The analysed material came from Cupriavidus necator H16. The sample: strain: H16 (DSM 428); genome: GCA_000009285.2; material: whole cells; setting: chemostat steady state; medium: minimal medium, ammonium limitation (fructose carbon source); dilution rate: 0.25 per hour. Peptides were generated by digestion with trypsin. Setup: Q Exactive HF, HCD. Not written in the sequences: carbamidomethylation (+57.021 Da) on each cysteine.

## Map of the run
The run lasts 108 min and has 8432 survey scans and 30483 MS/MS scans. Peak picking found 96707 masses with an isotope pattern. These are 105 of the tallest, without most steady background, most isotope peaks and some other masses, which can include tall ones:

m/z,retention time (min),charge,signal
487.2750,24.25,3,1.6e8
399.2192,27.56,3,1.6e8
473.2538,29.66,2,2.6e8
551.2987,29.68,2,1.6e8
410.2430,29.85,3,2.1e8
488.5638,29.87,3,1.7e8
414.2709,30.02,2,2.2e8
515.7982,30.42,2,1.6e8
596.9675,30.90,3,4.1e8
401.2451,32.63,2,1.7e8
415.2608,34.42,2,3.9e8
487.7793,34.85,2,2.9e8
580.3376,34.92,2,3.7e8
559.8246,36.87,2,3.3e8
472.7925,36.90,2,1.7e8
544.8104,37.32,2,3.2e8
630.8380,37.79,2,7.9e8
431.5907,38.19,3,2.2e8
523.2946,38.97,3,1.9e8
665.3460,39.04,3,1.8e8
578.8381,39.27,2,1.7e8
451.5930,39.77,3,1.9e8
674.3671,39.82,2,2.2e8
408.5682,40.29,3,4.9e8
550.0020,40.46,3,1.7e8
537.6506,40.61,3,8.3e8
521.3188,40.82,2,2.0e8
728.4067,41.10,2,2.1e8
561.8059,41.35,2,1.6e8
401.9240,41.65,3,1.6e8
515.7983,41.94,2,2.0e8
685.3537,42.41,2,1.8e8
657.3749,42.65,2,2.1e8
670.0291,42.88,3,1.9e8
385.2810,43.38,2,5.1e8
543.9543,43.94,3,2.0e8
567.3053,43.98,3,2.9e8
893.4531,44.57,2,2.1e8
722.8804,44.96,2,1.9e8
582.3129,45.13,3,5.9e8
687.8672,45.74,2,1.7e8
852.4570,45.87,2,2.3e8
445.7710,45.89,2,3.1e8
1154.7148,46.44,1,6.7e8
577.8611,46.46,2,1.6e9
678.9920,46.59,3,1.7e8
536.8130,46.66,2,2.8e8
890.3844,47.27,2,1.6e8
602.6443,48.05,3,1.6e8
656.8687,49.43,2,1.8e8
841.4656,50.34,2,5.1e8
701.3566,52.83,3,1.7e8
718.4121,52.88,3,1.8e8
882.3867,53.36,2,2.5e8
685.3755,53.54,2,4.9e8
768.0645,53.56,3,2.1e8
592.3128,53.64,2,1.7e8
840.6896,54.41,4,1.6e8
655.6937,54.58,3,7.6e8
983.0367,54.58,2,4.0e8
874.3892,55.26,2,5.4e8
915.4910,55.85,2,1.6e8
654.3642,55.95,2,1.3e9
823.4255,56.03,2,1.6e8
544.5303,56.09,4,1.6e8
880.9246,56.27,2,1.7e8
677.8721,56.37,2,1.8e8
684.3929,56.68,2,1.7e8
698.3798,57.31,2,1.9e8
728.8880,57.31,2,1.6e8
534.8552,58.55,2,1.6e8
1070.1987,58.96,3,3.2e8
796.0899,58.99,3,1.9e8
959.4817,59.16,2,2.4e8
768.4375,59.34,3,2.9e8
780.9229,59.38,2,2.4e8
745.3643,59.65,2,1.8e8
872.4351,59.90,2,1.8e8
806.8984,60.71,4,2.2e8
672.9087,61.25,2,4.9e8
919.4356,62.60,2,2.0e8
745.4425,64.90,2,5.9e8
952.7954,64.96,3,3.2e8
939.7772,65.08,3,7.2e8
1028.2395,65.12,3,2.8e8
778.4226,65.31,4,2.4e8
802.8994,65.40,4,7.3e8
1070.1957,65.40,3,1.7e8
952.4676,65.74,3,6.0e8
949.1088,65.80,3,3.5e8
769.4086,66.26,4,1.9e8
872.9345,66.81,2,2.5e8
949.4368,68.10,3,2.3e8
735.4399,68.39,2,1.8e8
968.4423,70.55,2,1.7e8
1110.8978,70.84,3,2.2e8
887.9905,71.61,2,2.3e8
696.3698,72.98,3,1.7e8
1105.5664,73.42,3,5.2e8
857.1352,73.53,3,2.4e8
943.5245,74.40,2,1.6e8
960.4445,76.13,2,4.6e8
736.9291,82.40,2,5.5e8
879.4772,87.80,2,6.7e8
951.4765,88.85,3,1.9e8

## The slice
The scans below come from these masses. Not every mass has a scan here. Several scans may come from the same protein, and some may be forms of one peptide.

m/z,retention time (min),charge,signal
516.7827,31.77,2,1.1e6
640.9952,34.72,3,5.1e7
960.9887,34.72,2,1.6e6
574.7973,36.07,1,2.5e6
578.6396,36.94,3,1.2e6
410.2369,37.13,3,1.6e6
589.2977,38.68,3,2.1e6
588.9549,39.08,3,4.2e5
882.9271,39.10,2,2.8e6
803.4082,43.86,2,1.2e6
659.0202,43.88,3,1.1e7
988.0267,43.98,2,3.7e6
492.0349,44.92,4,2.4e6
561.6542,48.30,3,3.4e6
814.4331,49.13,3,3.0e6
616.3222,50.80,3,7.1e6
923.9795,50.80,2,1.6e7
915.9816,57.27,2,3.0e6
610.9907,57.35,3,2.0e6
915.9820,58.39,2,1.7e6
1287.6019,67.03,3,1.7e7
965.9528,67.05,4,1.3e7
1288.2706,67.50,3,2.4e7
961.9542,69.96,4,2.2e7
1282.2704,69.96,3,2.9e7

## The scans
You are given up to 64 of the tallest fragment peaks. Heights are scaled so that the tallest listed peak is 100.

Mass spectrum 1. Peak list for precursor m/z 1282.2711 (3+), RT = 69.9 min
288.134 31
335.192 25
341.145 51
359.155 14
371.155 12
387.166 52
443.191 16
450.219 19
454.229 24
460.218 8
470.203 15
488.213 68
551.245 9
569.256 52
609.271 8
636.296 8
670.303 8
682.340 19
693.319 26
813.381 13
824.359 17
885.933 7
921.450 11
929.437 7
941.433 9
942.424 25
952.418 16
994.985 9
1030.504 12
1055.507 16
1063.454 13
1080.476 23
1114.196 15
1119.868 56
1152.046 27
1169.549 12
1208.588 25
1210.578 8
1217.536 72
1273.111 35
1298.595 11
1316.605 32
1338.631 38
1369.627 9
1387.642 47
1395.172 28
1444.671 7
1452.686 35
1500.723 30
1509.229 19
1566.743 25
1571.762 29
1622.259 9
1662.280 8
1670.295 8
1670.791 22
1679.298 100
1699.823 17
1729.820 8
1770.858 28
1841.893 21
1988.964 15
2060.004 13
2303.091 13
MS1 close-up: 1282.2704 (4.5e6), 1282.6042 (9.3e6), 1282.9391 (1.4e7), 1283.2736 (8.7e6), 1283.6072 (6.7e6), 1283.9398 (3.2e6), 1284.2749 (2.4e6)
Top candidate: AEWTPQDLDLMEINEAFAAQALAVHQQMGWDTSK (confidence 0.99)
Assignments:
335.192 → y3
450.219 → y4
636.296 → y5
693.319 → y6
824.359 → y7
952.418 → y8
1080.476 → y9
1217.536 → y10
609.271 → y10²⁺
1316.605 → y11
1387.642 → y12
1500.723 → y13
1571.762 → y14
1699.823 → y15
1770.858 → y16
885.933 → y16²⁺
1841.893 → y17
921.450 → y17²⁺
1988.964 → y18
994.985 → y18²⁺
2060.004 → y19
1030.504 → y19²⁺
2303.091 → y21
1152.046 → y21²⁺
1208.588 → y22²⁺
1273.111 → y23²⁺
1338.631 → y24²⁺
1395.172 → y25²⁺
1452.686 → y26²⁺
1509.229 → y27²⁺
1566.743 → y28²⁺
1679.298 → y30²⁺
1729.820 → y31²⁺
387.166 → b3
488.213 → b4
941.433 → b8
1169.549 → b10
1063.454 → y9-NH3
1298.595 → y11-H2O
1369.627 → y12-H2O
1622.259 → y29-NH3²⁺
1670.295 → y30-H2O²⁺
1670.791 → y30-NH3²⁺
470.203 → b4-H2O
460.218 → a4
288.134 → internal WT
341.145 → internal PQD
454.229 → internal PQDL
569.256 → internal PQDLD
682.340 → internal PQDLDL

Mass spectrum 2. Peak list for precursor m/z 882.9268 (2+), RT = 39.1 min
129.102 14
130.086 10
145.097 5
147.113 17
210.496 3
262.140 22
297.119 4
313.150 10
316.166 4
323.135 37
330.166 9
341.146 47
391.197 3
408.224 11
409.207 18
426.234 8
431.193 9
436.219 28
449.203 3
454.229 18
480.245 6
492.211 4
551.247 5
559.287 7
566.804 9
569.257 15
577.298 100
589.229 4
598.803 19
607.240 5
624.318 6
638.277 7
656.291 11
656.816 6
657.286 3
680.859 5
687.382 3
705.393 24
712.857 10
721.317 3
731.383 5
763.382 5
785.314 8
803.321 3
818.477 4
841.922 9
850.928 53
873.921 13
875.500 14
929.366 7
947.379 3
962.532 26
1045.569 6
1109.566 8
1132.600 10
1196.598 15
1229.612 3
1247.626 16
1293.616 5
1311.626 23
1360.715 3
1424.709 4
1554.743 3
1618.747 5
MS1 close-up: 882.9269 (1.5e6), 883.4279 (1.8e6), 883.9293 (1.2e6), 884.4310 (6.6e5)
Top candidate: [Gln->pyro-Glu]-QGATLDSM[Oxidation]SGLKPAFDK (confidence 0.99)
Assignments:
147.113 → y1
262.140 → y2
409.207 → y3
480.245 → y4
577.298 → y5
705.393 → y6
818.477 → y7
875.500 → y8
962.532 → y9
1109.566 → y10
1196.598 → y11
598.803 → y11²⁺
1311.626 → y12
1424.709 → y13
712.857 → y13²⁺
763.382 → y14²⁺
341.146 → b4
454.229 → b5
569.257 → b6
656.291 → b7
803.321 → b8
947.379 → b10
1618.747 → b16
129.102 → y1-H2O
130.086 → y1-NH3
391.197 → y3-H2O
559.287 → y5-H2O
687.382 → y6-H2O
1045.569 → y10-CH4SO
1132.600 → y11-CH4SO
566.804 → y11-CH4SO²⁺
1247.626 → y12-CH4SO
1293.616 → y12-H2O
1360.715 → y13-CH4SO
680.859 → y13-CH4SO²⁺
731.383 → y14-CH4SO²⁺
323.135 → b4-H2O
436.219 → b5-H2O
551.247 → b6-H2O
638.277 → b7-H2O
785.314 → b8-H2O
929.366 → b10-H2O
1554.743 → b16-CH4SO
313.150 → a4
426.234 → a5
850.928 → p-CH4SO²⁺
873.921 → p-H2O²⁺
316.166 → internal PAF
330.166 → internal TLD
431.193 → internal PAFD

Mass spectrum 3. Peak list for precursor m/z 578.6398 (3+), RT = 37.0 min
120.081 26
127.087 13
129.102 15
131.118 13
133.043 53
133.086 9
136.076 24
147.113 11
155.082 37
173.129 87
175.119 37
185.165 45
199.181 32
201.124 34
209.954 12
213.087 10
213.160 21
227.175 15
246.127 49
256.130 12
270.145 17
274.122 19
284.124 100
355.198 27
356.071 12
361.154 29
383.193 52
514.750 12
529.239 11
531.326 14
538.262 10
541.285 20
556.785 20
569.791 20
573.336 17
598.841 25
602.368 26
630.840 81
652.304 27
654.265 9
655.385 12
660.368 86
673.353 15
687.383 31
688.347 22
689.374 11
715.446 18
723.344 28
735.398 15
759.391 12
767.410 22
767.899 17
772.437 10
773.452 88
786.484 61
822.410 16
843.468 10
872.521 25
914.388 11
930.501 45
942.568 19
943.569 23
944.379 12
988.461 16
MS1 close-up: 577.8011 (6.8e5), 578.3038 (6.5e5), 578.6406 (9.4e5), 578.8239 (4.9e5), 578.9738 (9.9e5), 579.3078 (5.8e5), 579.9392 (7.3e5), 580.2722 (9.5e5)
Top candidate: SLCIGGGM[Oxidation]GVALAVERK (confidence 0.99)
Assignments:
147.113 → y1
531.326 → y4
602.368 → y5
715.446 → y6
786.484 → y7
942.568 → y9
630.840 → y13²⁺
687.383 → y14²⁺
201.124 → b2
361.154 → b3
129.102 → y1-H2O
598.841 → y13-CH4SO²⁺
655.385 → y14-CH4SO²⁺
173.129 → a2
133.043 → imm. C(cam)

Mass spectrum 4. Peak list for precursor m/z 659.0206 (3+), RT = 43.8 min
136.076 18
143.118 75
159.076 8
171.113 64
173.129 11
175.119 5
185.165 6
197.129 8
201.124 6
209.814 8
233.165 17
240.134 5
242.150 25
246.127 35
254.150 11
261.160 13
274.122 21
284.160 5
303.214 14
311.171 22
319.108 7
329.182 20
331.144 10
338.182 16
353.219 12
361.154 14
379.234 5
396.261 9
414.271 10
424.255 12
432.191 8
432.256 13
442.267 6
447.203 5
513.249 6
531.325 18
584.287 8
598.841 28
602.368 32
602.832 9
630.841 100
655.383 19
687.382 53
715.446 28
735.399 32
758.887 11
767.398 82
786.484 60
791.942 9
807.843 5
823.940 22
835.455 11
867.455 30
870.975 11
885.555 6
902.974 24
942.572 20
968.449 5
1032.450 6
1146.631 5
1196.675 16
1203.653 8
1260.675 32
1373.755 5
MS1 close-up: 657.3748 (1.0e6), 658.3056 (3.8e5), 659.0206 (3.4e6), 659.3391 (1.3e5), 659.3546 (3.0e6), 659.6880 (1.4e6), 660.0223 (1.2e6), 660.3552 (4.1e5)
Relative to scan 3, this peptide measures about 241.14 Da heavier. The peaks in common include that scan's y4, y5, y6, y7, y9, y13²⁺ and y14²⁺. Shifted by that mass: that scan's b2 to 442.267 (b5 here).
Top candidate: GLASLCIGGGM[Oxidation]GVALAVERK (confidence 0.99)
Assignments:
303.214 → y2
432.256 → y3
531.325 → y4
602.368 → y5
715.446 → y6
786.484 → y7
885.555 → y8
942.572 → y9
1146.631 → y11
1203.653 → y12
1260.675 → y13
630.841 → y13²⁺
1373.755 → y14
687.382 → y14²⁺
767.398 → y15²⁺
823.940 → y16²⁺
867.455 → y17²⁺
902.974 → y18²⁺
171.113 → b2
242.150 → b3
329.182 → b4
442.267 → b5
1196.675 → y13-CH4SO
598.841 → y13-CH4SO²⁺
655.383 → y14-CH4SO²⁺
735.399 → y15-CH4SO²⁺
758.887 → y15-NH3²⁺
791.942 → y16-CH4SO²⁺
835.455 → y17-CH4SO²⁺
870.975 → y18-CH4SO²⁺
311.171 → b4-H2O
424.255 → b5-H2O
584.287 → b6-H2O
143.118 → a2
414.271 → a5
159.076 → internal AS
173.129 → internal SL-CO
201.124 → internal SL
246.127 → internal LC-CO
274.122 → internal LC
319.108 → internal GGGM[Oxidation]
331.144 → internal CIG
361.154 → internal SLC
432.191 → internal ASLC

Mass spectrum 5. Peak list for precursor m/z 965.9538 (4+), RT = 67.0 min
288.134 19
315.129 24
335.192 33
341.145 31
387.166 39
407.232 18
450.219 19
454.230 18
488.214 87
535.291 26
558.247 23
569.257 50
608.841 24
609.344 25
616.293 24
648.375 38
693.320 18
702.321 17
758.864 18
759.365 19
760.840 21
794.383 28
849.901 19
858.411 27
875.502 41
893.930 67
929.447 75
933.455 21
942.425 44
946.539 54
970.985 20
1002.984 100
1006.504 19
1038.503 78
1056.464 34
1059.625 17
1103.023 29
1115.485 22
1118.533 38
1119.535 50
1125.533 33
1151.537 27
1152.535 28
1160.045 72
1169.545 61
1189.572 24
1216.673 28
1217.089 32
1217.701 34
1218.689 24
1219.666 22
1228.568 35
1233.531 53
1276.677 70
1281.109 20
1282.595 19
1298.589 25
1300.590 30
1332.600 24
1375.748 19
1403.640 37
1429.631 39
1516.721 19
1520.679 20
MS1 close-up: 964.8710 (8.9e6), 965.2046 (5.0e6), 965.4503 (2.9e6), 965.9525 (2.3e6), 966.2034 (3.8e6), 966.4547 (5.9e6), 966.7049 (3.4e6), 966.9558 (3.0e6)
Against scan 1, this peptide measures about 15.99 Da heavier. Shared peaks include that scan's b3, b4, b10, y3, y4 and y6. Moved by the same mass, divided by the ion's charge: scan 1's y10 to 1233.531, y11 to 1332.600, y12 to 1403.640, y13 to 1516.721, y16²⁺ to 893.930.
Top candidate: AEWTPQDLDLMEINEAFAAQALAVHQQM[Oxidation]GWDTSK (confidence 0.99)
Assignments:
335.192 → y3
450.219 → y4
693.320 → y6
1233.531 → y10
1332.600 → y11
1403.640 → y12
702.321 → y12²⁺
1516.721 → y13
758.864 → y13²⁺
794.383 → y14²⁺
858.411 → y15²⁺
893.930 → y16²⁺
929.447 → y17²⁺
1002.984 → y18²⁺
1038.503 → y19²⁺
1103.023 → y20²⁺
1160.045 → y21²⁺
1281.109 → y23²⁺
387.166 → b3
488.214 → b4
1056.464 → b9
1169.545 → b10
1300.590 → b11
1429.631 → b12
849.901 → y15-NH3²⁺
970.985 → y18-CH4SO²⁺
1006.504 → y19-CH4SO²⁺
1151.537 → b10-H2O
288.134 → internal WT
315.129 → internal NEA
341.145 → internal PQD
454.230 → internal PQDL
569.257 → internal PQDLD
759.365 → y13²⁺ isotope
1152.535 → b10-H2O isotope

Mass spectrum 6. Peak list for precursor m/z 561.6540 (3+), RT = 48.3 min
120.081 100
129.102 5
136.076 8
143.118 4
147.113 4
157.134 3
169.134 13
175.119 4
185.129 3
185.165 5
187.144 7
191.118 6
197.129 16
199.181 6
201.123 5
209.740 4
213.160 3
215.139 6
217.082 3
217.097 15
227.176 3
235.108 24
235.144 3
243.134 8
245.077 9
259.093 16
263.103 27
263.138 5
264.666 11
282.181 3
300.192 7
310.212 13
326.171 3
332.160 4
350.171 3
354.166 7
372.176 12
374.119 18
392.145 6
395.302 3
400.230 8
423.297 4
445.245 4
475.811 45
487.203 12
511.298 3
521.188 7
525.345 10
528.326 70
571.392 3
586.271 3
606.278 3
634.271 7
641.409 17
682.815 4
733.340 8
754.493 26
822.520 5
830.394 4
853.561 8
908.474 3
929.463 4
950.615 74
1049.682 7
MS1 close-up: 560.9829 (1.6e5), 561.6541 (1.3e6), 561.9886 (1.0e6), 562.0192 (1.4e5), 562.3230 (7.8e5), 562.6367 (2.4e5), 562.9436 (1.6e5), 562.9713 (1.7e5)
Top candidate: FDEEIVPVLIPQRK (confidence 0.99)
Assignments:
147.113 → y1
528.326 → y4
264.666 → y4²⁺
641.409 → y5
754.493 → y6
853.561 → y7
950.615 → y8
475.811 → y8²⁺
1049.682 → y9
525.345 → y9²⁺
263.103 → b2
392.145 → b3
521.188 → b4
634.271 → b5
733.340 → b6
830.394 → b7
929.463 → b8
129.102 → y1-H2O
511.298 → y4-NH3
235.108 → a2
606.278 → a5
169.134 → internal VP-CO
185.165 → internal IV-CO
197.129 → internal VP
199.181 → internal LI-CO
213.160 → internal IV
215.139 → internal EI-CO
217.082 → internal DE-CO
227.176 → internal LI
243.134 → internal EI
245.077 → internal DE
259.093 → internal EE
310.212 → internal IVP
354.166 → internal EEI-H2O
372.176 → internal EEI
374.119 → internal DEE
423.297 → internal PVLI
487.203 → internal DEEI
120.081 → imm. F

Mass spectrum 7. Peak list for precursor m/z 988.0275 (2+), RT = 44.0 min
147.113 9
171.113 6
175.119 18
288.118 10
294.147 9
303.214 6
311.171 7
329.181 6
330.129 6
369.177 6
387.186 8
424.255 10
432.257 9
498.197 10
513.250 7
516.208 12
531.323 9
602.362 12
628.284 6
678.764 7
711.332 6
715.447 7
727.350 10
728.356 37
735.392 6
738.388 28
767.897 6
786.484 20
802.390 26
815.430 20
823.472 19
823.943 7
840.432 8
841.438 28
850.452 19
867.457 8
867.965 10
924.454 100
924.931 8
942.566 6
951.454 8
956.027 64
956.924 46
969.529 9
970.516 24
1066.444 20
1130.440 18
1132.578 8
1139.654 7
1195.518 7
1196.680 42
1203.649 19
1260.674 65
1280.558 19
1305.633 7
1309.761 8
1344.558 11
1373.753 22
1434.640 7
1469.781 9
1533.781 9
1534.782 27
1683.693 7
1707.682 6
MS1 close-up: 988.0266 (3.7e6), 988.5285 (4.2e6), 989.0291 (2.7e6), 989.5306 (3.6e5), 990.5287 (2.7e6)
Same neutral mass as scan 4, at another charge and at about the same time. The peaks in common include scan 4's y6, y7, y9, y12, y13, y14, y16²⁺ and y17²⁺.
Top candidate: GLASLCIGGGM[Oxidation]GVALAVERK (confidence 0.99)
Assignments:
147.113 → y1
303.214 → y2
432.257 → y3
531.323 → y4
602.362 → y5
715.447 → y6
786.484 → y7
942.566 → y9
1203.649 → y12
1260.674 → y13
1373.753 → y14
1533.781 → y15
823.943 → y16²⁺
867.457 → y17²⁺
171.113 → b2
329.181 → b4
1139.654 → y12-CH4SO
1196.680 → y13-CH4SO
1309.761 → y14-CH4SO
1469.781 → y15-CH4SO
815.430 → y16-NH3²⁺
311.171 → b4-H2O
424.255 → b5-H2O
956.027 → p-CH4SO²⁺
867.965 → y17²⁺ isotope

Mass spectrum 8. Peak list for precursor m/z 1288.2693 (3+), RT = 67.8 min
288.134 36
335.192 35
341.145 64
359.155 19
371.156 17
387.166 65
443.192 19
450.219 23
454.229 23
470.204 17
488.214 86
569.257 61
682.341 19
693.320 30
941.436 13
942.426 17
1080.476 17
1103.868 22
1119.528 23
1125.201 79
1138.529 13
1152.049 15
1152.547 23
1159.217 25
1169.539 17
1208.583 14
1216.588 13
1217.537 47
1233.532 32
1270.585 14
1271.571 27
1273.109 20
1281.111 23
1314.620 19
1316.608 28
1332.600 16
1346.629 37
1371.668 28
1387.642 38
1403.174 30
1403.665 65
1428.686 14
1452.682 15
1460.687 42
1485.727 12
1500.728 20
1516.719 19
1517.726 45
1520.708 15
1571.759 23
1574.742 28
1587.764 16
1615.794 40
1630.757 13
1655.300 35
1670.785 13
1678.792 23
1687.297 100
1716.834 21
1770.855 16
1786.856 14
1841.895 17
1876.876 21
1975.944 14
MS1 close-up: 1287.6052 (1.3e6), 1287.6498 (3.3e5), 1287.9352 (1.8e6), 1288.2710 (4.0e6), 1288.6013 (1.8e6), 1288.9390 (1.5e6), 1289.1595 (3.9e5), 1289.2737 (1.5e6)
Top candidate: AEWTPQDLDLM[Oxidation]EINEAFAAQALAVHQQMGWDTSK picked at isotope +2 (confidence 0.99)
Assignments:
335.192 → y3
450.219 → y4
693.320 → y6
1080.476 → y9
1217.537 → y10
1387.642 → y12
1500.728 → y13
1571.759 → y14
1770.855 → y16
1841.895 → y17
1152.049 → y21²⁺
1208.583 → y22²⁺
1273.109 → y23²⁺
1346.629 → y24²⁺
1403.174 → y25²⁺
1460.687 → y26²⁺
1574.742 → y28²⁺
1687.297 → y30²⁺
387.166 → b3
488.214 → b4
941.436 → b8
1169.539 → b10
1428.686 → y26-CH4SO²⁺
1655.300 → y30-CH4SO²⁺
1678.792 → y30-NH3²⁺
470.204 → b4-H2O
288.134 → internal WT
341.145 → internal PQD
454.229 → internal PQDL
569.257 → internal PQDLD
682.341 → internal PQDLDL
1152.547 → y21²⁺ isotope
1403.665 → y25²⁺ isotope

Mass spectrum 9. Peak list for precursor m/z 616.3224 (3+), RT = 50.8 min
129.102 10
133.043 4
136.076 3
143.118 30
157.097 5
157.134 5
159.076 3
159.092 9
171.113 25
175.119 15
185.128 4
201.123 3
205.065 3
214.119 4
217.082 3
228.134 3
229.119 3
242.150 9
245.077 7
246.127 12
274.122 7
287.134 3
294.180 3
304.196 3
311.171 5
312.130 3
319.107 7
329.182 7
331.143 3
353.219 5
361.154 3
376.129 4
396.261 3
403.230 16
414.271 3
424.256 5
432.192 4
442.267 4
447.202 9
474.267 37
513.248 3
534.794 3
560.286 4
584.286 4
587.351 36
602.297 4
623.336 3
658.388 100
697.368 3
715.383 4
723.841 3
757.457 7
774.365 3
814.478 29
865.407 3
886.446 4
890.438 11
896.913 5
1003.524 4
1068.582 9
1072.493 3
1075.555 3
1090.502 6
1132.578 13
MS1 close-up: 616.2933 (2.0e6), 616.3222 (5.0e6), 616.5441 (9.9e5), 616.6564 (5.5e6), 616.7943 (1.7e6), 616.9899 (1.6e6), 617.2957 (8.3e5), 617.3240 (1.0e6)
Compared with scan 4, this peptide measures about 128.09 Da lighter. The peaks in common include scan 4's b2, b3, b4 and b5. Moved by the same mass: that scan's y2 to 175.119 (y1 here), y4 to 403.230 (y3 here), y5 to 474.267 (y4 here), y6 to 587.351 (y5 here), y7 to 658.388 (y6 here).
Top candidate: GLASLCIGGGM[Oxidation]GVALAVER (confidence 0.99)
Assignments:
175.119 → y1
403.230 → y3
474.267 → y4
587.351 → y5
294.180 → y5²⁺
658.388 → y6
757.457 → y7
814.478 → y8
1075.555 → y11
1132.578 → y12
623.336 → y13²⁺
171.113 → b2
242.150 → b3
329.182 → b4
442.267 → b5
602.297 → b6
715.383 → b7
886.446 → b10
1090.502 → b12
287.134 → y2-NH3
1068.582 → y12-CH4SO
311.171 → b4-H2O
424.256 → b5-H2O
584.286 → b6-H2O
697.368 → b7-H2O
1072.493 → b12-H2O
143.118 → a2
414.271 → a5
129.102 → internal GV-CO
157.097 → internal GV
157.134 → internal LA-CO
159.076 → internal AS
185.128 → internal LA
201.123 → internal SL
205.065 → internal GM[Oxidation]
228.134 → internal IGG
229.119 → internal VE
246.127 → internal LC-CO
274.122 → internal LC
319.107 → internal GGGM[Oxidation]
331.143 → internal CIG
361.154 → internal SLC
432.192 → internal ASLC
133.043 → imm. C(cam)

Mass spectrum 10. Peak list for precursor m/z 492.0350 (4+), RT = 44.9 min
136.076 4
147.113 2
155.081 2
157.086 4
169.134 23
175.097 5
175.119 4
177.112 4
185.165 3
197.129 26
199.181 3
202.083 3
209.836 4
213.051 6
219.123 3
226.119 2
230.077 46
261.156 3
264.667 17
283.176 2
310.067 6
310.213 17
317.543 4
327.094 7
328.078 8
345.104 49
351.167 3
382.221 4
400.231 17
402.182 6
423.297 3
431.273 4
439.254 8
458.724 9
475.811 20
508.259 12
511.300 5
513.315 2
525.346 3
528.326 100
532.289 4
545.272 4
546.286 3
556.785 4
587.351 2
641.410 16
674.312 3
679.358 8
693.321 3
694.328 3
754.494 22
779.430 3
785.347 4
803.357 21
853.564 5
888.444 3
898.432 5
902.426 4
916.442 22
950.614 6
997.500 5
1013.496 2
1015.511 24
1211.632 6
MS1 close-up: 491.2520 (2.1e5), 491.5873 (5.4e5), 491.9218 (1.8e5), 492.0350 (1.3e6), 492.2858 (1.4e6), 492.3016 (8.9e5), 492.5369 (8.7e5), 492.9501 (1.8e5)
Compared with scan 6, the neutral mass is about 282.17 Da heavier. Recurring here: that scan's y4, y4²⁺, y5, y6, y7, y8, y8²⁺ and y9²⁺. Shifted by that mass: scan 6's b2 to 545.272 (b5 here), b3 to 674.312 (b6 here), b4 to 803.357 (b7 here), b5 to 916.442 (b8 here), b6 to 1015.511 (b9 here).
Top candidate: [Delta:H(2)C(2)]-AGKFDEEIVPVLIPQRK (confidence 0.70)
Assignments:
147.113 → y1
431.273 → y3
528.326 → y4
264.667 → y4²⁺
641.410 → y5
754.494 → y6
853.564 → y7
950.614 → y8
475.811 → y8²⁺
317.543 → y8³⁺
525.346 → y9²⁺
155.081 → b2
283.176 → b3
545.272 → b5
674.312 → b6
803.357 → b7
402.182 → b7²⁺
916.442 → b8
458.724 → b8²⁺
1015.511 → b9
508.259 → b9²⁺
556.785 → b10²⁺
1211.632 → b11
511.300 → y4-NH3
785.347 → b7-H2O
898.432 → b8-H2O
997.500 → b9-H2O
888.444 → a8
169.134 → internal VP-CO
197.129 → internal VP
226.119 → internal PQ
310.213 → internal IVP
382.221 → internal PQR
423.297 → internal PVLI
439.254 → internal EIVP

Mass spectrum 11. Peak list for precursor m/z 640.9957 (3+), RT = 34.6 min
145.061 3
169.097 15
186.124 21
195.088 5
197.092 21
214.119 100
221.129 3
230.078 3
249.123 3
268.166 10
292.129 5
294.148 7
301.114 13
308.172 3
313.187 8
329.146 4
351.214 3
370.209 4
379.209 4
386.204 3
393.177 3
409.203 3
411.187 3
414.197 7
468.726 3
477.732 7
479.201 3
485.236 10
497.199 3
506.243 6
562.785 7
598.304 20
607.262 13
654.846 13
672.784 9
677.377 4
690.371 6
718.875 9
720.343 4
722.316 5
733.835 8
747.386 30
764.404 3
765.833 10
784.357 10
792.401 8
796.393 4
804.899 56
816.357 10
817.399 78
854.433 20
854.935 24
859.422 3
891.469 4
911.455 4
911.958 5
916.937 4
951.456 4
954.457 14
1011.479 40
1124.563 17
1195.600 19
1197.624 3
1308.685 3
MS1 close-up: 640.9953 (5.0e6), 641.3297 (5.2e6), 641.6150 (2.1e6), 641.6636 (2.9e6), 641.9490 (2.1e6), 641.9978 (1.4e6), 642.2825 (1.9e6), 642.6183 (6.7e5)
Top candidate: VNVN[Deamidated]GGAIAIGHPIGASGCR (confidence 0.99)
Assignments:
479.201 → y4
607.262 → y6
720.343 → y7
817.399 → y8
409.203 → y8²⁺
954.457 → y9
477.732 → y9²⁺
1011.479 → y10
506.243 → y10²⁺
1124.563 → y11
562.785 → y11²⁺
1195.600 → y12
598.304 → y12²⁺
1308.685 → y13
654.846 → y13²⁺
690.371 → y14²⁺
718.875 → y15²⁺
747.386 → y16²⁺
804.899 → y17²⁺
854.433 → y18²⁺
911.455 → y19²⁺
214.119 → b2
313.187 → b3
485.236 → b5
468.726 → y9-H2O²⁺
796.393 → y17-NH3²⁺
197.092 → b2-NH3
411.187 → b4-NH3
186.124 → a2
145.061 → internal SG
195.088 → internal GH
230.078 → internal N[Deamidated]GG
268.166 → internal PIG
301.114 → internal N[Deamidated]GGA
308.172 → internal IGH
329.146 → internal NVN[Deamidated]
379.209 → internal AIGH
854.935 → y18²⁺ isotope
911.958 → y19²⁺ isotope

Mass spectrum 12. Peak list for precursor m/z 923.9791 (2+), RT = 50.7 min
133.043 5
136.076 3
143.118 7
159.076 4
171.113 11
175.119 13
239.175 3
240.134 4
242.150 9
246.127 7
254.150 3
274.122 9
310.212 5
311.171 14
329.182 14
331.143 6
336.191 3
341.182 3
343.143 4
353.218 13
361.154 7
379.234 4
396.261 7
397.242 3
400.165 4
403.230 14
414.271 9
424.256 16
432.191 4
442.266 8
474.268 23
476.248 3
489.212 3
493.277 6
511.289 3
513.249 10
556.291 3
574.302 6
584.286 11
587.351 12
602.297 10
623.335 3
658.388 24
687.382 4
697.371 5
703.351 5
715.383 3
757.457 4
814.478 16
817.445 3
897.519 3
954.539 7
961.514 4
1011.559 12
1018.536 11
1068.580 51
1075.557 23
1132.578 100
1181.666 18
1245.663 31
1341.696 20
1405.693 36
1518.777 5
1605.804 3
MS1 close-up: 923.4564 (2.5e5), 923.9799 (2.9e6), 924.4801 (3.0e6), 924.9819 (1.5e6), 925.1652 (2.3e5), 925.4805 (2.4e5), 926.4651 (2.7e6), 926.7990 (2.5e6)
Same neutral mass as scan 9, in a different charge state and at about the same time. Recurring here: scan 9's y4, y5, y6, y7, y8, y11, y12 and y13²⁺.
Top candidate: GLASLCIGGGM[Oxidation]GVALAVER (confidence 0.99)
Assignments:
175.119 → y1
403.230 → y3
474.268 → y4
587.351 → y5
658.388 → y6
757.457 → y7
814.478 → y8
961.514 → y9
1018.536 → y10
1075.557 → y11
1132.578 → y12
1245.663 → y13
623.335 → y13²⁺
1405.693 → y14
703.351 → y14²⁺
1518.777 → y15
1605.804 → y16
171.113 → b2
242.150 → b3
329.182 → b4
442.266 → b5
602.297 → b6
715.383 → b7
897.519 → y9-CH4SO
954.539 → y10-CH4SO
1011.559 → y11-CH4SO
1068.580 → y12-CH4SO
1181.666 → y13-CH4SO
1341.696 → y14-CH4SO
311.171 → b4-H2O
424.256 → b5-H2O
584.286 → b6-H2O
697.371 → b7-H2O
143.118 → a2
414.271 → a5
574.302 → a6
687.382 → a7
159.076 → internal AS
246.127 → internal LC-CO
274.122 → internal LC
331.143 → internal CIG
343.143 → internal SLC-H2O
361.154 → internal SLC
432.191 → internal ASLC
133.043 → imm. C(cam)

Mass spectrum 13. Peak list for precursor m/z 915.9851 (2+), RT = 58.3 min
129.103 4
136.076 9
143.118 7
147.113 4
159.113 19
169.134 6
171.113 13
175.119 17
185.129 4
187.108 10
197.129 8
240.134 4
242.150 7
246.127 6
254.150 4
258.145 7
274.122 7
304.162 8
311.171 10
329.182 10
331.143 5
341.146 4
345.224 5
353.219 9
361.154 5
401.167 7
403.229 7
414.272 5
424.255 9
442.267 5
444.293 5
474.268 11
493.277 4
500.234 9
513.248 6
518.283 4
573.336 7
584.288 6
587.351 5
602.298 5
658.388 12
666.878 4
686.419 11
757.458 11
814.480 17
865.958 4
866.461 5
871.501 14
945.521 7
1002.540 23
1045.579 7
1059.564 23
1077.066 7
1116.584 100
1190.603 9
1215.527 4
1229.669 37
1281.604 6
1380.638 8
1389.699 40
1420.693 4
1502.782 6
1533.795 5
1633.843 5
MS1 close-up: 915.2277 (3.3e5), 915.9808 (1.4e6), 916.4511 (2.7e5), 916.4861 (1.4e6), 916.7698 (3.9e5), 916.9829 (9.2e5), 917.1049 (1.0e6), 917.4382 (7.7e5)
Relative to scan 12, the neutral mass is about 15.99 Da lighter. The peaks in common include that scan's b6, y1, y3, y4, y5, y6, y7 and y8. Moved by the same mass: scan 12's y9 to 945.521, y10 to 1002.540, y11 to 1059.564, y12 to 1116.584, y13 to 1229.669.
Top candidate: GLASLCIGGGMGVALAVER (confidence 0.99)
Assignments:
175.119 → y1
304.162 → y2
403.229 → y3
474.268 → y4
587.351 → y5
658.388 → y6
757.458 → y7
814.480 → y8
945.521 → y9
1002.540 → y10
1059.564 → y11
1116.584 → y12
1229.669 → y13
1389.699 → y14
1502.782 → y15
171.113 → b2
242.150 → b3
329.182 → b4
442.267 → b5
602.298 → b6
311.171 → b4-H2O
424.255 → b5-H2O
584.288 → b6-H2O
143.118 → a2
414.272 → a5
185.129 → internal LA
246.127 → internal LC-CO
274.122 → internal LC
331.143 → internal CIG
361.154 → internal SLC

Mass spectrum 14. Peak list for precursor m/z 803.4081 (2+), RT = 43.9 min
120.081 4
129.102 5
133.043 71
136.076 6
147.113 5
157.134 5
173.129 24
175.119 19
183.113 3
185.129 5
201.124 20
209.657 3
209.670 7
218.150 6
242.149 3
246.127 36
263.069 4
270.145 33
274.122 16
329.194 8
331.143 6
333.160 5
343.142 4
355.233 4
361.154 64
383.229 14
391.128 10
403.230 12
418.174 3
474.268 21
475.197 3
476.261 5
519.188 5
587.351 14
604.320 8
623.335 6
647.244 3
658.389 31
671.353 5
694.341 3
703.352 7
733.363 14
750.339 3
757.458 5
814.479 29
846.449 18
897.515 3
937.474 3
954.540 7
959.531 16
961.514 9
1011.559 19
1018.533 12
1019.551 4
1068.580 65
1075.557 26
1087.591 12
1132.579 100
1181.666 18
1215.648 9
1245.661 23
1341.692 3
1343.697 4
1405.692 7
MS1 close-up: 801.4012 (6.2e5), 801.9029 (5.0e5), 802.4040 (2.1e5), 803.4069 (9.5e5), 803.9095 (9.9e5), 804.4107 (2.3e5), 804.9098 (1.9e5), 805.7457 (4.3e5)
Compared with scan 3, the neutral mass is about 128.10 Da lighter. Recurring here: scan 3's b2 and b3. Moved by the same mass: scan 3's y4 to 403.230 (y3 here), y5 to 474.268 (y4 here), y6 to 587.351 (y5 here), y7 to 658.389 (y6 here), y9 to 814.479 (y8 here).
Top candidate: SLCIGGGM[Oxidation]GVALAVER (confidence 0.99)
Assignments:
175.119 → y1
403.230 → y3
474.268 → y4
587.351 → y5
658.389 → y6
757.458 → y7
814.479 → y8
961.514 → y9
1018.533 → y10
1075.557 → y11
1132.579 → y12
1245.661 → y13
623.335 → y13²⁺
1405.692 → y14
703.352 → y14²⁺
201.124 → b2
361.154 → b3
897.515 → y9-CH4SO
954.540 → y10-CH4SO
1011.559 → y11-CH4SO
1068.580 → y12-CH4SO
1181.666 → y13-CH4SO
1341.692 → y14-CH4SO
671.353 → y14-CH4SO²⁺
694.341 → y14-H2O²⁺
183.113 → b2-H2O
343.142 → b3-H2O
173.129 → a2
333.160 → a3
157.134 → internal AL-CO
185.129 → internal AL
246.127 → internal LC-CO
274.122 → internal LC
331.143 → internal CIG
355.233 → internal VALA
133.043 → imm. C(cam)

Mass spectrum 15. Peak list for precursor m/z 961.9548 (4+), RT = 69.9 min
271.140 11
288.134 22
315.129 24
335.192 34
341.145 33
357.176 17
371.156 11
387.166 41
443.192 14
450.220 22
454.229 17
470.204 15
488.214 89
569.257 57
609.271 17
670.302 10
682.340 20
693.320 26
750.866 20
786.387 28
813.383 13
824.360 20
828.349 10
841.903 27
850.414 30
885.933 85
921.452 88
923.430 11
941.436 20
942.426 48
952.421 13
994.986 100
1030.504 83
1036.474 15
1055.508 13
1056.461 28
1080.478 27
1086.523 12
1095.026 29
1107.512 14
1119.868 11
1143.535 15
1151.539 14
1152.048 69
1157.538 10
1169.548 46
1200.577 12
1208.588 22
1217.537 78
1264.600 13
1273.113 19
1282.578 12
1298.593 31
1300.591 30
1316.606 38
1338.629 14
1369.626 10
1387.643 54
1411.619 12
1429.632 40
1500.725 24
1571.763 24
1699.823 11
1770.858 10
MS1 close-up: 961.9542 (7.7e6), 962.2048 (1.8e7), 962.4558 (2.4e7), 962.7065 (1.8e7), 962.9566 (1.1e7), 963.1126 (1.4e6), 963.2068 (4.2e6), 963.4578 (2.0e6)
The same neutral mass as scan 1, in a different charge state and at about the same time. Recurring here: scan 1's y16²⁺, y17²⁺, y18²⁺, y19²⁺, y21²⁺, y22²⁺, y23²⁺ and y24²⁺.
Top candidate: AEWTPQDLDLMEINEAFAAQALAVHQQMGWDTSK (confidence 0.99)
Assignments:
335.192 → y3
450.220 → y4
693.320 → y6
824.360 → y7
952.421 → y8
1080.478 → y9
1217.537 → y10
609.271 → y10²⁺
1316.606 → y11
1387.643 → y12
1500.725 → y13
750.866 → y13²⁺
1571.763 → y14
786.387 → y14²⁺
1699.823 → y15
850.414 → y15²⁺
1770.858 → y16
885.933 → y16²⁺
921.452 → y17²⁺
994.986 → y18²⁺
1030.504 → y19²⁺
1095.026 → y20²⁺
1152.048 → y21²⁺
1208.588 → y22²⁺
1273.113 → y23²⁺
1338.629 → y24²⁺
1119.868 → y30³⁺
387.166 → b3
488.214 → b4
828.349 → b7
941.436 → b8
1056.461 → b9
1169.548 → b10
1300.591 → b11
1429.632 → b12
1298.593 → y11-H2O
1369.626 → y12-H2O
841.903 → y15-NH3²⁺
1143.535 → y21-NH3²⁺
1264.600 → y23-NH3²⁺
470.204 → b4-H2O
923.430 → b8-H2O
1151.539 → b10-H2O
1282.578 → b11-H2O
1411.619 → b12-H2O
271.140 → internal AAQ
288.134 → internal WT
315.129 → internal NEA
341.145 → internal PQD
357.176 → internal QDL
454.229 → internal PQDL
569.257 → internal PQDLD
682.340 → internal PQDLDL

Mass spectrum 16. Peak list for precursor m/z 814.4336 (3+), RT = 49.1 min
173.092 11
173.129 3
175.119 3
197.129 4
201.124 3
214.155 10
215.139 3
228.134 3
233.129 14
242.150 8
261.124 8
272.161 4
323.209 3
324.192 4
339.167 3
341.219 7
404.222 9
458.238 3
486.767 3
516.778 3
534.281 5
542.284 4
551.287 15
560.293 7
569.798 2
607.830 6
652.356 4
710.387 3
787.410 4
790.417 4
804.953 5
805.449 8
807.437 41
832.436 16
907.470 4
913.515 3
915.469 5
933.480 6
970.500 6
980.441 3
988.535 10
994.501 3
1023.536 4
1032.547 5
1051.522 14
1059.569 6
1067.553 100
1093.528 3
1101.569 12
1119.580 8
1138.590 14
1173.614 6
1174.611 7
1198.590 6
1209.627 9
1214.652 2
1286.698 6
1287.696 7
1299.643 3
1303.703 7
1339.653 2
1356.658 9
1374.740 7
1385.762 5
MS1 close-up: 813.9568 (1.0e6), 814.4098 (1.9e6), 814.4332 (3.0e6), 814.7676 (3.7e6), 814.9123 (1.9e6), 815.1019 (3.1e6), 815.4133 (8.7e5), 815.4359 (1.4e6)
Top candidate: EINPHTIQVSLAAPYPGTTLYR (confidence 0.90)
Assignments:
175.119 → y1
710.387 → y6
807.437 → y7
404.222 → y7²⁺
970.500 → y8
1067.553 → y9
534.281 → y9²⁺
1138.590 → y10
569.798 → y10²⁺
1209.627 → y11
933.480 → b8
1032.547 → b9
516.778 → b9²⁺
1119.580 → b10
560.293 → b10²⁺
1303.703 → b12
652.356 → b12²⁺
1374.740 → b13
790.417 → y7-NH3
339.167 → b3-H2O
787.410 → b7-H2O
915.469 → b8-H2O
458.238 → b8-H2O²⁺
1101.569 → b10-H2O
551.287 → b10-H2O²⁺
1214.652 → b11-H2O
607.830 → b11-H2O²⁺
215.139 → a2
173.129 → internal SL-CO
201.124 → internal SL
228.134 → internal IN
233.129 → internal PY-CO
261.124 → internal PY
272.161 → internal SLA
Another precursor seems to contribute: QIVLNAGEEASVVVAK, charge 2, m/z 813.96; its peaks: b2 242.150, b3 341.219, y10 988.535, y11 1059.569, y12 1173.614, y13 1286.698, y14 1385.762

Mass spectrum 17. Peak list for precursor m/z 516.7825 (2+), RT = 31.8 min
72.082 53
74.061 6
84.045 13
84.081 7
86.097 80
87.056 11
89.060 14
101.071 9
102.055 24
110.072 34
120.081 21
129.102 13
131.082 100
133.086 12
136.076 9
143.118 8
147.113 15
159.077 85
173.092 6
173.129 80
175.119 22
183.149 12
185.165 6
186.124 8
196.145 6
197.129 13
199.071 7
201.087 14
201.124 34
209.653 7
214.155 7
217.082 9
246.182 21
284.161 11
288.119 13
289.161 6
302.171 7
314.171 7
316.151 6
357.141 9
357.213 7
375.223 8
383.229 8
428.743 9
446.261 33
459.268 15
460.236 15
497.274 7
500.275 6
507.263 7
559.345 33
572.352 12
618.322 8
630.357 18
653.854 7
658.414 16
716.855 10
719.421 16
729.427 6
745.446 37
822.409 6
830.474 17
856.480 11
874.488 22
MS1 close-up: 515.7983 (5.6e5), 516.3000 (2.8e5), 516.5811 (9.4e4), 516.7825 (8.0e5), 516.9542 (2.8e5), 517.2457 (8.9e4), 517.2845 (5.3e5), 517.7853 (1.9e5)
Top candidate: SAESVIAEVK (confidence 0.99)
Assignments:
147.113 → y1
246.182 → y2
375.223 → y3
446.261 → y4
559.345 → y5
658.414 → y6
745.446 → y7
874.488 → y8
159.077 → b2
288.119 → b3
129.102 → y1-H2O
357.213 → y3-H2O
856.480 → y8-H2O
428.743 → y8-H2O²⁺
357.141 → b4-H2O
131.082 → a2
173.092 → internal AE-CO
199.071 → internal ES-H2O
201.087 → internal AE
217.082 → internal ES
314.171 → internal IAE
316.151 → internal ESV
72.082 → imm. V
84.045 → imm. E-H2O
84.081 → imm. K-NH3
86.097 → imm. L/I
102.055 → imm. E

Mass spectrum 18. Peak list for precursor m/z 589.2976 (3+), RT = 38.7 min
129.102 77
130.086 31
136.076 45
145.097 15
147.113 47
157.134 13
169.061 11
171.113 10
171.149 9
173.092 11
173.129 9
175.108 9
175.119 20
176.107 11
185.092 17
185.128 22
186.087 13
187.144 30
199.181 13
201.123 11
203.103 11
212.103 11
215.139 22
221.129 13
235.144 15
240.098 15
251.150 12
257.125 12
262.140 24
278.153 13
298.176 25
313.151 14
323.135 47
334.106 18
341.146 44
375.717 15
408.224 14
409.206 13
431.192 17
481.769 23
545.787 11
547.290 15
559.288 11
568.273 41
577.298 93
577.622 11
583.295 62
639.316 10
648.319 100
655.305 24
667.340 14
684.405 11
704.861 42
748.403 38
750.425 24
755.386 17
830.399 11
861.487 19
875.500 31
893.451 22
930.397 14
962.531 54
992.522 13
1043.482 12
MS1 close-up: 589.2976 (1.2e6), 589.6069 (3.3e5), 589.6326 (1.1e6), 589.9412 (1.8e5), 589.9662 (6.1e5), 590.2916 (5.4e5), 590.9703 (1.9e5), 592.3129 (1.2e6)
Compared with scan 2, the neutral mass is about 1.03 Da heavier. Shared peaks include scan 2's y1, y2, y3, y5, y8 and y9.
Top candidate: QGATLDSMSGLKPAFDK (confidence 0.99)
Assignments:
147.113 → y1
262.140 → y2
409.206 → y3
577.298 → y5
875.500 → y8
962.531 → y9
481.769 → y9²⁺
547.290 → y10²⁺
648.319 → y12²⁺
704.861 → y13²⁺
755.386 → y14²⁺
186.087 → b2
257.125 → b3
129.102 → y1-H2O
130.086 → y1-NH3
559.288 → y5-H2O
639.316 → y12-H2O²⁺
169.061 → b2-NH3
240.098 → b3-NH3
341.146 → b4-NH3
568.273 → b6-H2O
655.305 → b7-H2O
930.397 → b10-H2O
1043.482 → b11-H2O
583.295 → p-H2O³⁺
145.097 → internal AT-CO
171.113 → internal GL
173.092 → internal AT
187.144 → internal TL-CO
215.139 → internal TL
334.106 → internal DSM
431.192 → internal PAFD

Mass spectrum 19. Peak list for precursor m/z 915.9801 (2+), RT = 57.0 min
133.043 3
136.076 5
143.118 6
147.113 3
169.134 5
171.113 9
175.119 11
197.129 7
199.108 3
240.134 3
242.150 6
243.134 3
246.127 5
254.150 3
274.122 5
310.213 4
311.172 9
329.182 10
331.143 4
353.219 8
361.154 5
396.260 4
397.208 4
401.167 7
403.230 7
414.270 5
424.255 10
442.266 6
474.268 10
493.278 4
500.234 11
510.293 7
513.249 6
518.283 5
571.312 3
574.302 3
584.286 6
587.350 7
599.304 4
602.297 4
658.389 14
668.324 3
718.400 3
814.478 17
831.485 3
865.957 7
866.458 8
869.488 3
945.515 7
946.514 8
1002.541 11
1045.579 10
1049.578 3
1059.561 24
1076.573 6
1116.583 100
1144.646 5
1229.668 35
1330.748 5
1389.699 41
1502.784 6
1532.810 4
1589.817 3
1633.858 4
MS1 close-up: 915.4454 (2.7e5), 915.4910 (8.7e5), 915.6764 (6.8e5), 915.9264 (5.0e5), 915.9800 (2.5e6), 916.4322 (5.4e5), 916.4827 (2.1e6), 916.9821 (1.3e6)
Same precursor as scan 13. The peaks in common include that scan's y8, y9, y10, y11, y12, y13, y14 and y15.
Top candidate: GLASLCIGGGMGVALAVER (confidence 0.99)
Assignments:
175.119 → y1
403.230 → y3
474.268 → y4
587.350 → y5
658.389 → y6
814.478 → y8
945.515 → y9
1002.541 → y10
1059.561 → y11
1116.583 → y12
1229.668 → y13
1389.699 → y14
1502.784 → y15
1589.817 → y16
171.113 → b2
242.150 → b3
329.182 → b4
442.266 → b5
602.297 → b6
311.172 → b4-H2O
424.255 → b5-H2O
584.286 → b6-H2O
143.118 → a2
414.270 → a5
574.302 → a6
246.127 → internal LC-CO
274.122 → internal LC
331.143 → internal CIG
361.154 → internal SLC
133.043 → imm. C(cam)
Another precursor seems to contribute: VPTSDVSVVDLTVELEK, charge 2, m/z 915.49; its peaks: y1 147.113, b2 197.129, b5 500.234, y4 518.283, b6 599.304, y6 718.400, y7 831.485, y8 946.514, y9 1045.579, y10 1144.646, y12 1330.748, y14 1532.810, y15 1633.858

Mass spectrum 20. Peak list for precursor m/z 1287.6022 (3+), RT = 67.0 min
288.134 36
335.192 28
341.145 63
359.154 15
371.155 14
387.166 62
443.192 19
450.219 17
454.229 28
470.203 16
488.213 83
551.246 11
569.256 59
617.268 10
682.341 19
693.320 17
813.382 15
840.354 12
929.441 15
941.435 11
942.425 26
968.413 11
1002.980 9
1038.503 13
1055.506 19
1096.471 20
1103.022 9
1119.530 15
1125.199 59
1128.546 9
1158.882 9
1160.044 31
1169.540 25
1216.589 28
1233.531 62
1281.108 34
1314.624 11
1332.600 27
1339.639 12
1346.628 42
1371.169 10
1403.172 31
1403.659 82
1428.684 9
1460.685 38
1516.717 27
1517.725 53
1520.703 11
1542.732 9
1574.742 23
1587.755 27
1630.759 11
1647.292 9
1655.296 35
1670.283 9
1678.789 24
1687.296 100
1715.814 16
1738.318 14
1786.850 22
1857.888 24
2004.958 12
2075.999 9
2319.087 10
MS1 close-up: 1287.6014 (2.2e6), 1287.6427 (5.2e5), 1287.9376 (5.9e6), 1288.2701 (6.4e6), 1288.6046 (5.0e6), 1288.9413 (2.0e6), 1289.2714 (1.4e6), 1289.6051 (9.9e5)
Same neutral mass as scan 5, in a different charge state and at about the same time. The peaks in common include scan 5's y11, y13, y17²⁺, y18²⁺, y19²⁺, y20²⁺, y21²⁺ and y23²⁺.
Top candidate: AEWTPQDLDLMEINEAFAAQALAVHQQM[Oxidation]GWDTSK (confidence 0.99)
Assignments:
335.192 → y3
450.219 → y4
693.320 → y6
840.354 → y7
968.413 → y8
1096.471 → y9
1233.531 → y10
617.268 → y10²⁺
1332.600 → y11
1516.717 → y13
1587.755 → y14
1715.814 → y15
1786.850 → y16
1857.888 → y17
929.441 → y17²⁺
2004.958 → y18
1002.980 → y18²⁺
2075.999 → y19
1038.503 → y19²⁺
1103.022 → y20²⁺
2319.087 → y21
1160.044 → y21²⁺
1216.589 → y22²⁺
1281.108 → y23²⁺
1346.628 → y24²⁺
1403.172 → y25²⁺
1460.685 → y26²⁺
1574.742 → y28²⁺
1687.296 → y30²⁺
1158.882 → y31³⁺
387.166 → b3
488.213 → b4
941.435 → b8
1169.540 → b10
1339.639 → y12-CH4SO
1314.624 → y24-CH4SO²⁺
1371.169 → y25-CH4SO²⁺
1428.684 → y26-CH4SO²⁺
1542.732 → y28-CH4SO²⁺
1655.296 → y30-CH4SO²⁺
1678.789 → y30-NH3²⁺
470.203 → b4-H2O
288.134 → internal WT
341.145 → internal PQD
454.229 → internal PQDL
569.256 → internal PQDLD
682.341 → internal PQDLDL

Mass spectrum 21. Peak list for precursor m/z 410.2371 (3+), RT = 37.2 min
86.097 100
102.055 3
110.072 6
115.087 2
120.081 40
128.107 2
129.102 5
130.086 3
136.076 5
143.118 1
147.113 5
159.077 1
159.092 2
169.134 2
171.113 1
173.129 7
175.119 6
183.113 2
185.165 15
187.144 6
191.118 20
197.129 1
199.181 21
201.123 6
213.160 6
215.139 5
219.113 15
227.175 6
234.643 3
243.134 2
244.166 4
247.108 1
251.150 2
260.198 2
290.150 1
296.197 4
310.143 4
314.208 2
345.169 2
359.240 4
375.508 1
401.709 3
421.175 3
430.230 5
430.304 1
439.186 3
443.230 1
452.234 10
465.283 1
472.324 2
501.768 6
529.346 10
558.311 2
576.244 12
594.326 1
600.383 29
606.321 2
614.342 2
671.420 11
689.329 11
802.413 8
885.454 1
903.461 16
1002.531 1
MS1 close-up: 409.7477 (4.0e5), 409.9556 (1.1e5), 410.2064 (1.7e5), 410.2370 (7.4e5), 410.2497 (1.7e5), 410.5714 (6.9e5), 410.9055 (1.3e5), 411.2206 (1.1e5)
Top candidate: ILVTLLHEM[Dioxidation]K (confidence 0.90)
Assignments:
147.113 → y1
310.143 → y2
439.186 → y3
576.244 → y4
689.329 → y5
345.169 → y5²⁺
802.413 → y6
401.709 → y6²⁺
903.461 → y7
452.234 → y7²⁺
1002.531 → y8
501.768 → y8²⁺
558.311 → y9²⁺
227.175 → b2
129.102 → y1-H2O
130.086 → y1-NH3
421.175 → y3-H2O
885.454 → y7-H2O
443.230 → y7-H2O²⁺
199.181 → a2
173.129 → internal VT-CO
183.113 → internal VT-H2O
185.165 → internal LV-CO
187.144 → internal TL-CO
197.129 → internal TL-H2O
201.123 → internal VT
213.160 → internal LV
215.139 → internal TL
251.150 → internal LH
296.197 → internal LVT-H2O
314.208 → internal LVT
465.283 → internal TLLH
86.097 → imm. L/I
102.055 → imm. E
110.072 → imm. H

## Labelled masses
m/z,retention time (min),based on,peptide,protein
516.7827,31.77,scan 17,SAESVIAEVK,hpnJ
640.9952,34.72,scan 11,VNVN[Deamidated]GGAIAIGHPIGASGCR,phaA
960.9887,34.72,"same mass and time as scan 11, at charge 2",VNVN[Deamidated]GGAIAIGHPIGASGCR,phaA
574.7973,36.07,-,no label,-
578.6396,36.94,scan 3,SLCIGGGM[Oxidation]GVALAVERK,phaA
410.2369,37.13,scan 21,ILVTLLHEM[Dioxidation]K,phaA
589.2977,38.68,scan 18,QGATLDSMSGLKPAFDK,phaA
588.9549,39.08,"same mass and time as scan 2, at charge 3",[Gln->pyro-Glu]-QGATLDSM[Oxidation]SGLKPAFDK,phaA
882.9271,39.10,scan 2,[Gln->pyro-Glu]-QGATLDSM[Oxidation]SGLKPAFDK,phaA
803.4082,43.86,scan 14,SLCIGGGM[Oxidation]GVALAVER,phaA
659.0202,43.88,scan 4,GLASLCIGGGM[Oxidation]GVALAVERK,phaA
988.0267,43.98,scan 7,GLASLCIGGGM[Oxidation]GVALAVERK,phaA
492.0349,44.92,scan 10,[Delta:H(2)C(2)]-AGKFDEEIVPVLIPQRK (uncertain),"phaA, if the peptide is right"
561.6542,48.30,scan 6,FDEEIVPVLIPQRK,phaA
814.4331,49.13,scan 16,EINPHTIQVSLAAPYPGTTLYR,hpnJ
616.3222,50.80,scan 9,GLASLCIGGGM[Oxidation]GVALAVER,phaA
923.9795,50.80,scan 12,GLASLCIGGGM[Oxidation]GVALAVER,phaA
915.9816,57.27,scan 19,GLASLCIGGGMGVALAVER,phaA
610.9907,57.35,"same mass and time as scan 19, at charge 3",GLASLCIGGGMGVALAVER,phaA
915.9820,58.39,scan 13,GLASLCIGGGMGVALAVER,phaA
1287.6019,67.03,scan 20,AEWTPQDLDLMEINEAFAAQALAVHQQM[Oxidation]GWDTSK,phaA
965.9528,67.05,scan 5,AEWTPQDLDLMEINEAFAAQALAVHQQM[Oxidation]GWDTSK,phaA
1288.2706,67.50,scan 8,AEWTPQDLDLM[Oxidation]EINEAFAAQALAVHQQMGWDTSK picked at isotope +2,phaA
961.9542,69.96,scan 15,AEWTPQDLDLMEINEAFAAQALAVHQQMGWDTSK,phaA
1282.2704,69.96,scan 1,AEWTPQDLDLMEINEAFAAQALAVHQQMGWDTSK,phaA

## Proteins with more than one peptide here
- Scans 1, 2, 3, 4, 5, 6, 7, 8, 9, 11, 12, 13, 14, 15, 18, 19, 20 and 21: 9 peptides of Acetyl-CoA acetyltransferase (phaA, P14611). These scans cover residues 195-208, 222-238, 304-367 and 374-393 of its 393 residues. Scan 10 may belong here too.
- Scans 16 and 17: 2 peptides of Hopanoid biosynthesis associated radical SAM protein HpnJ (hpnJ, Q0JZ70). These scans cover residues 229-238 and 365-386 of its 474 residues.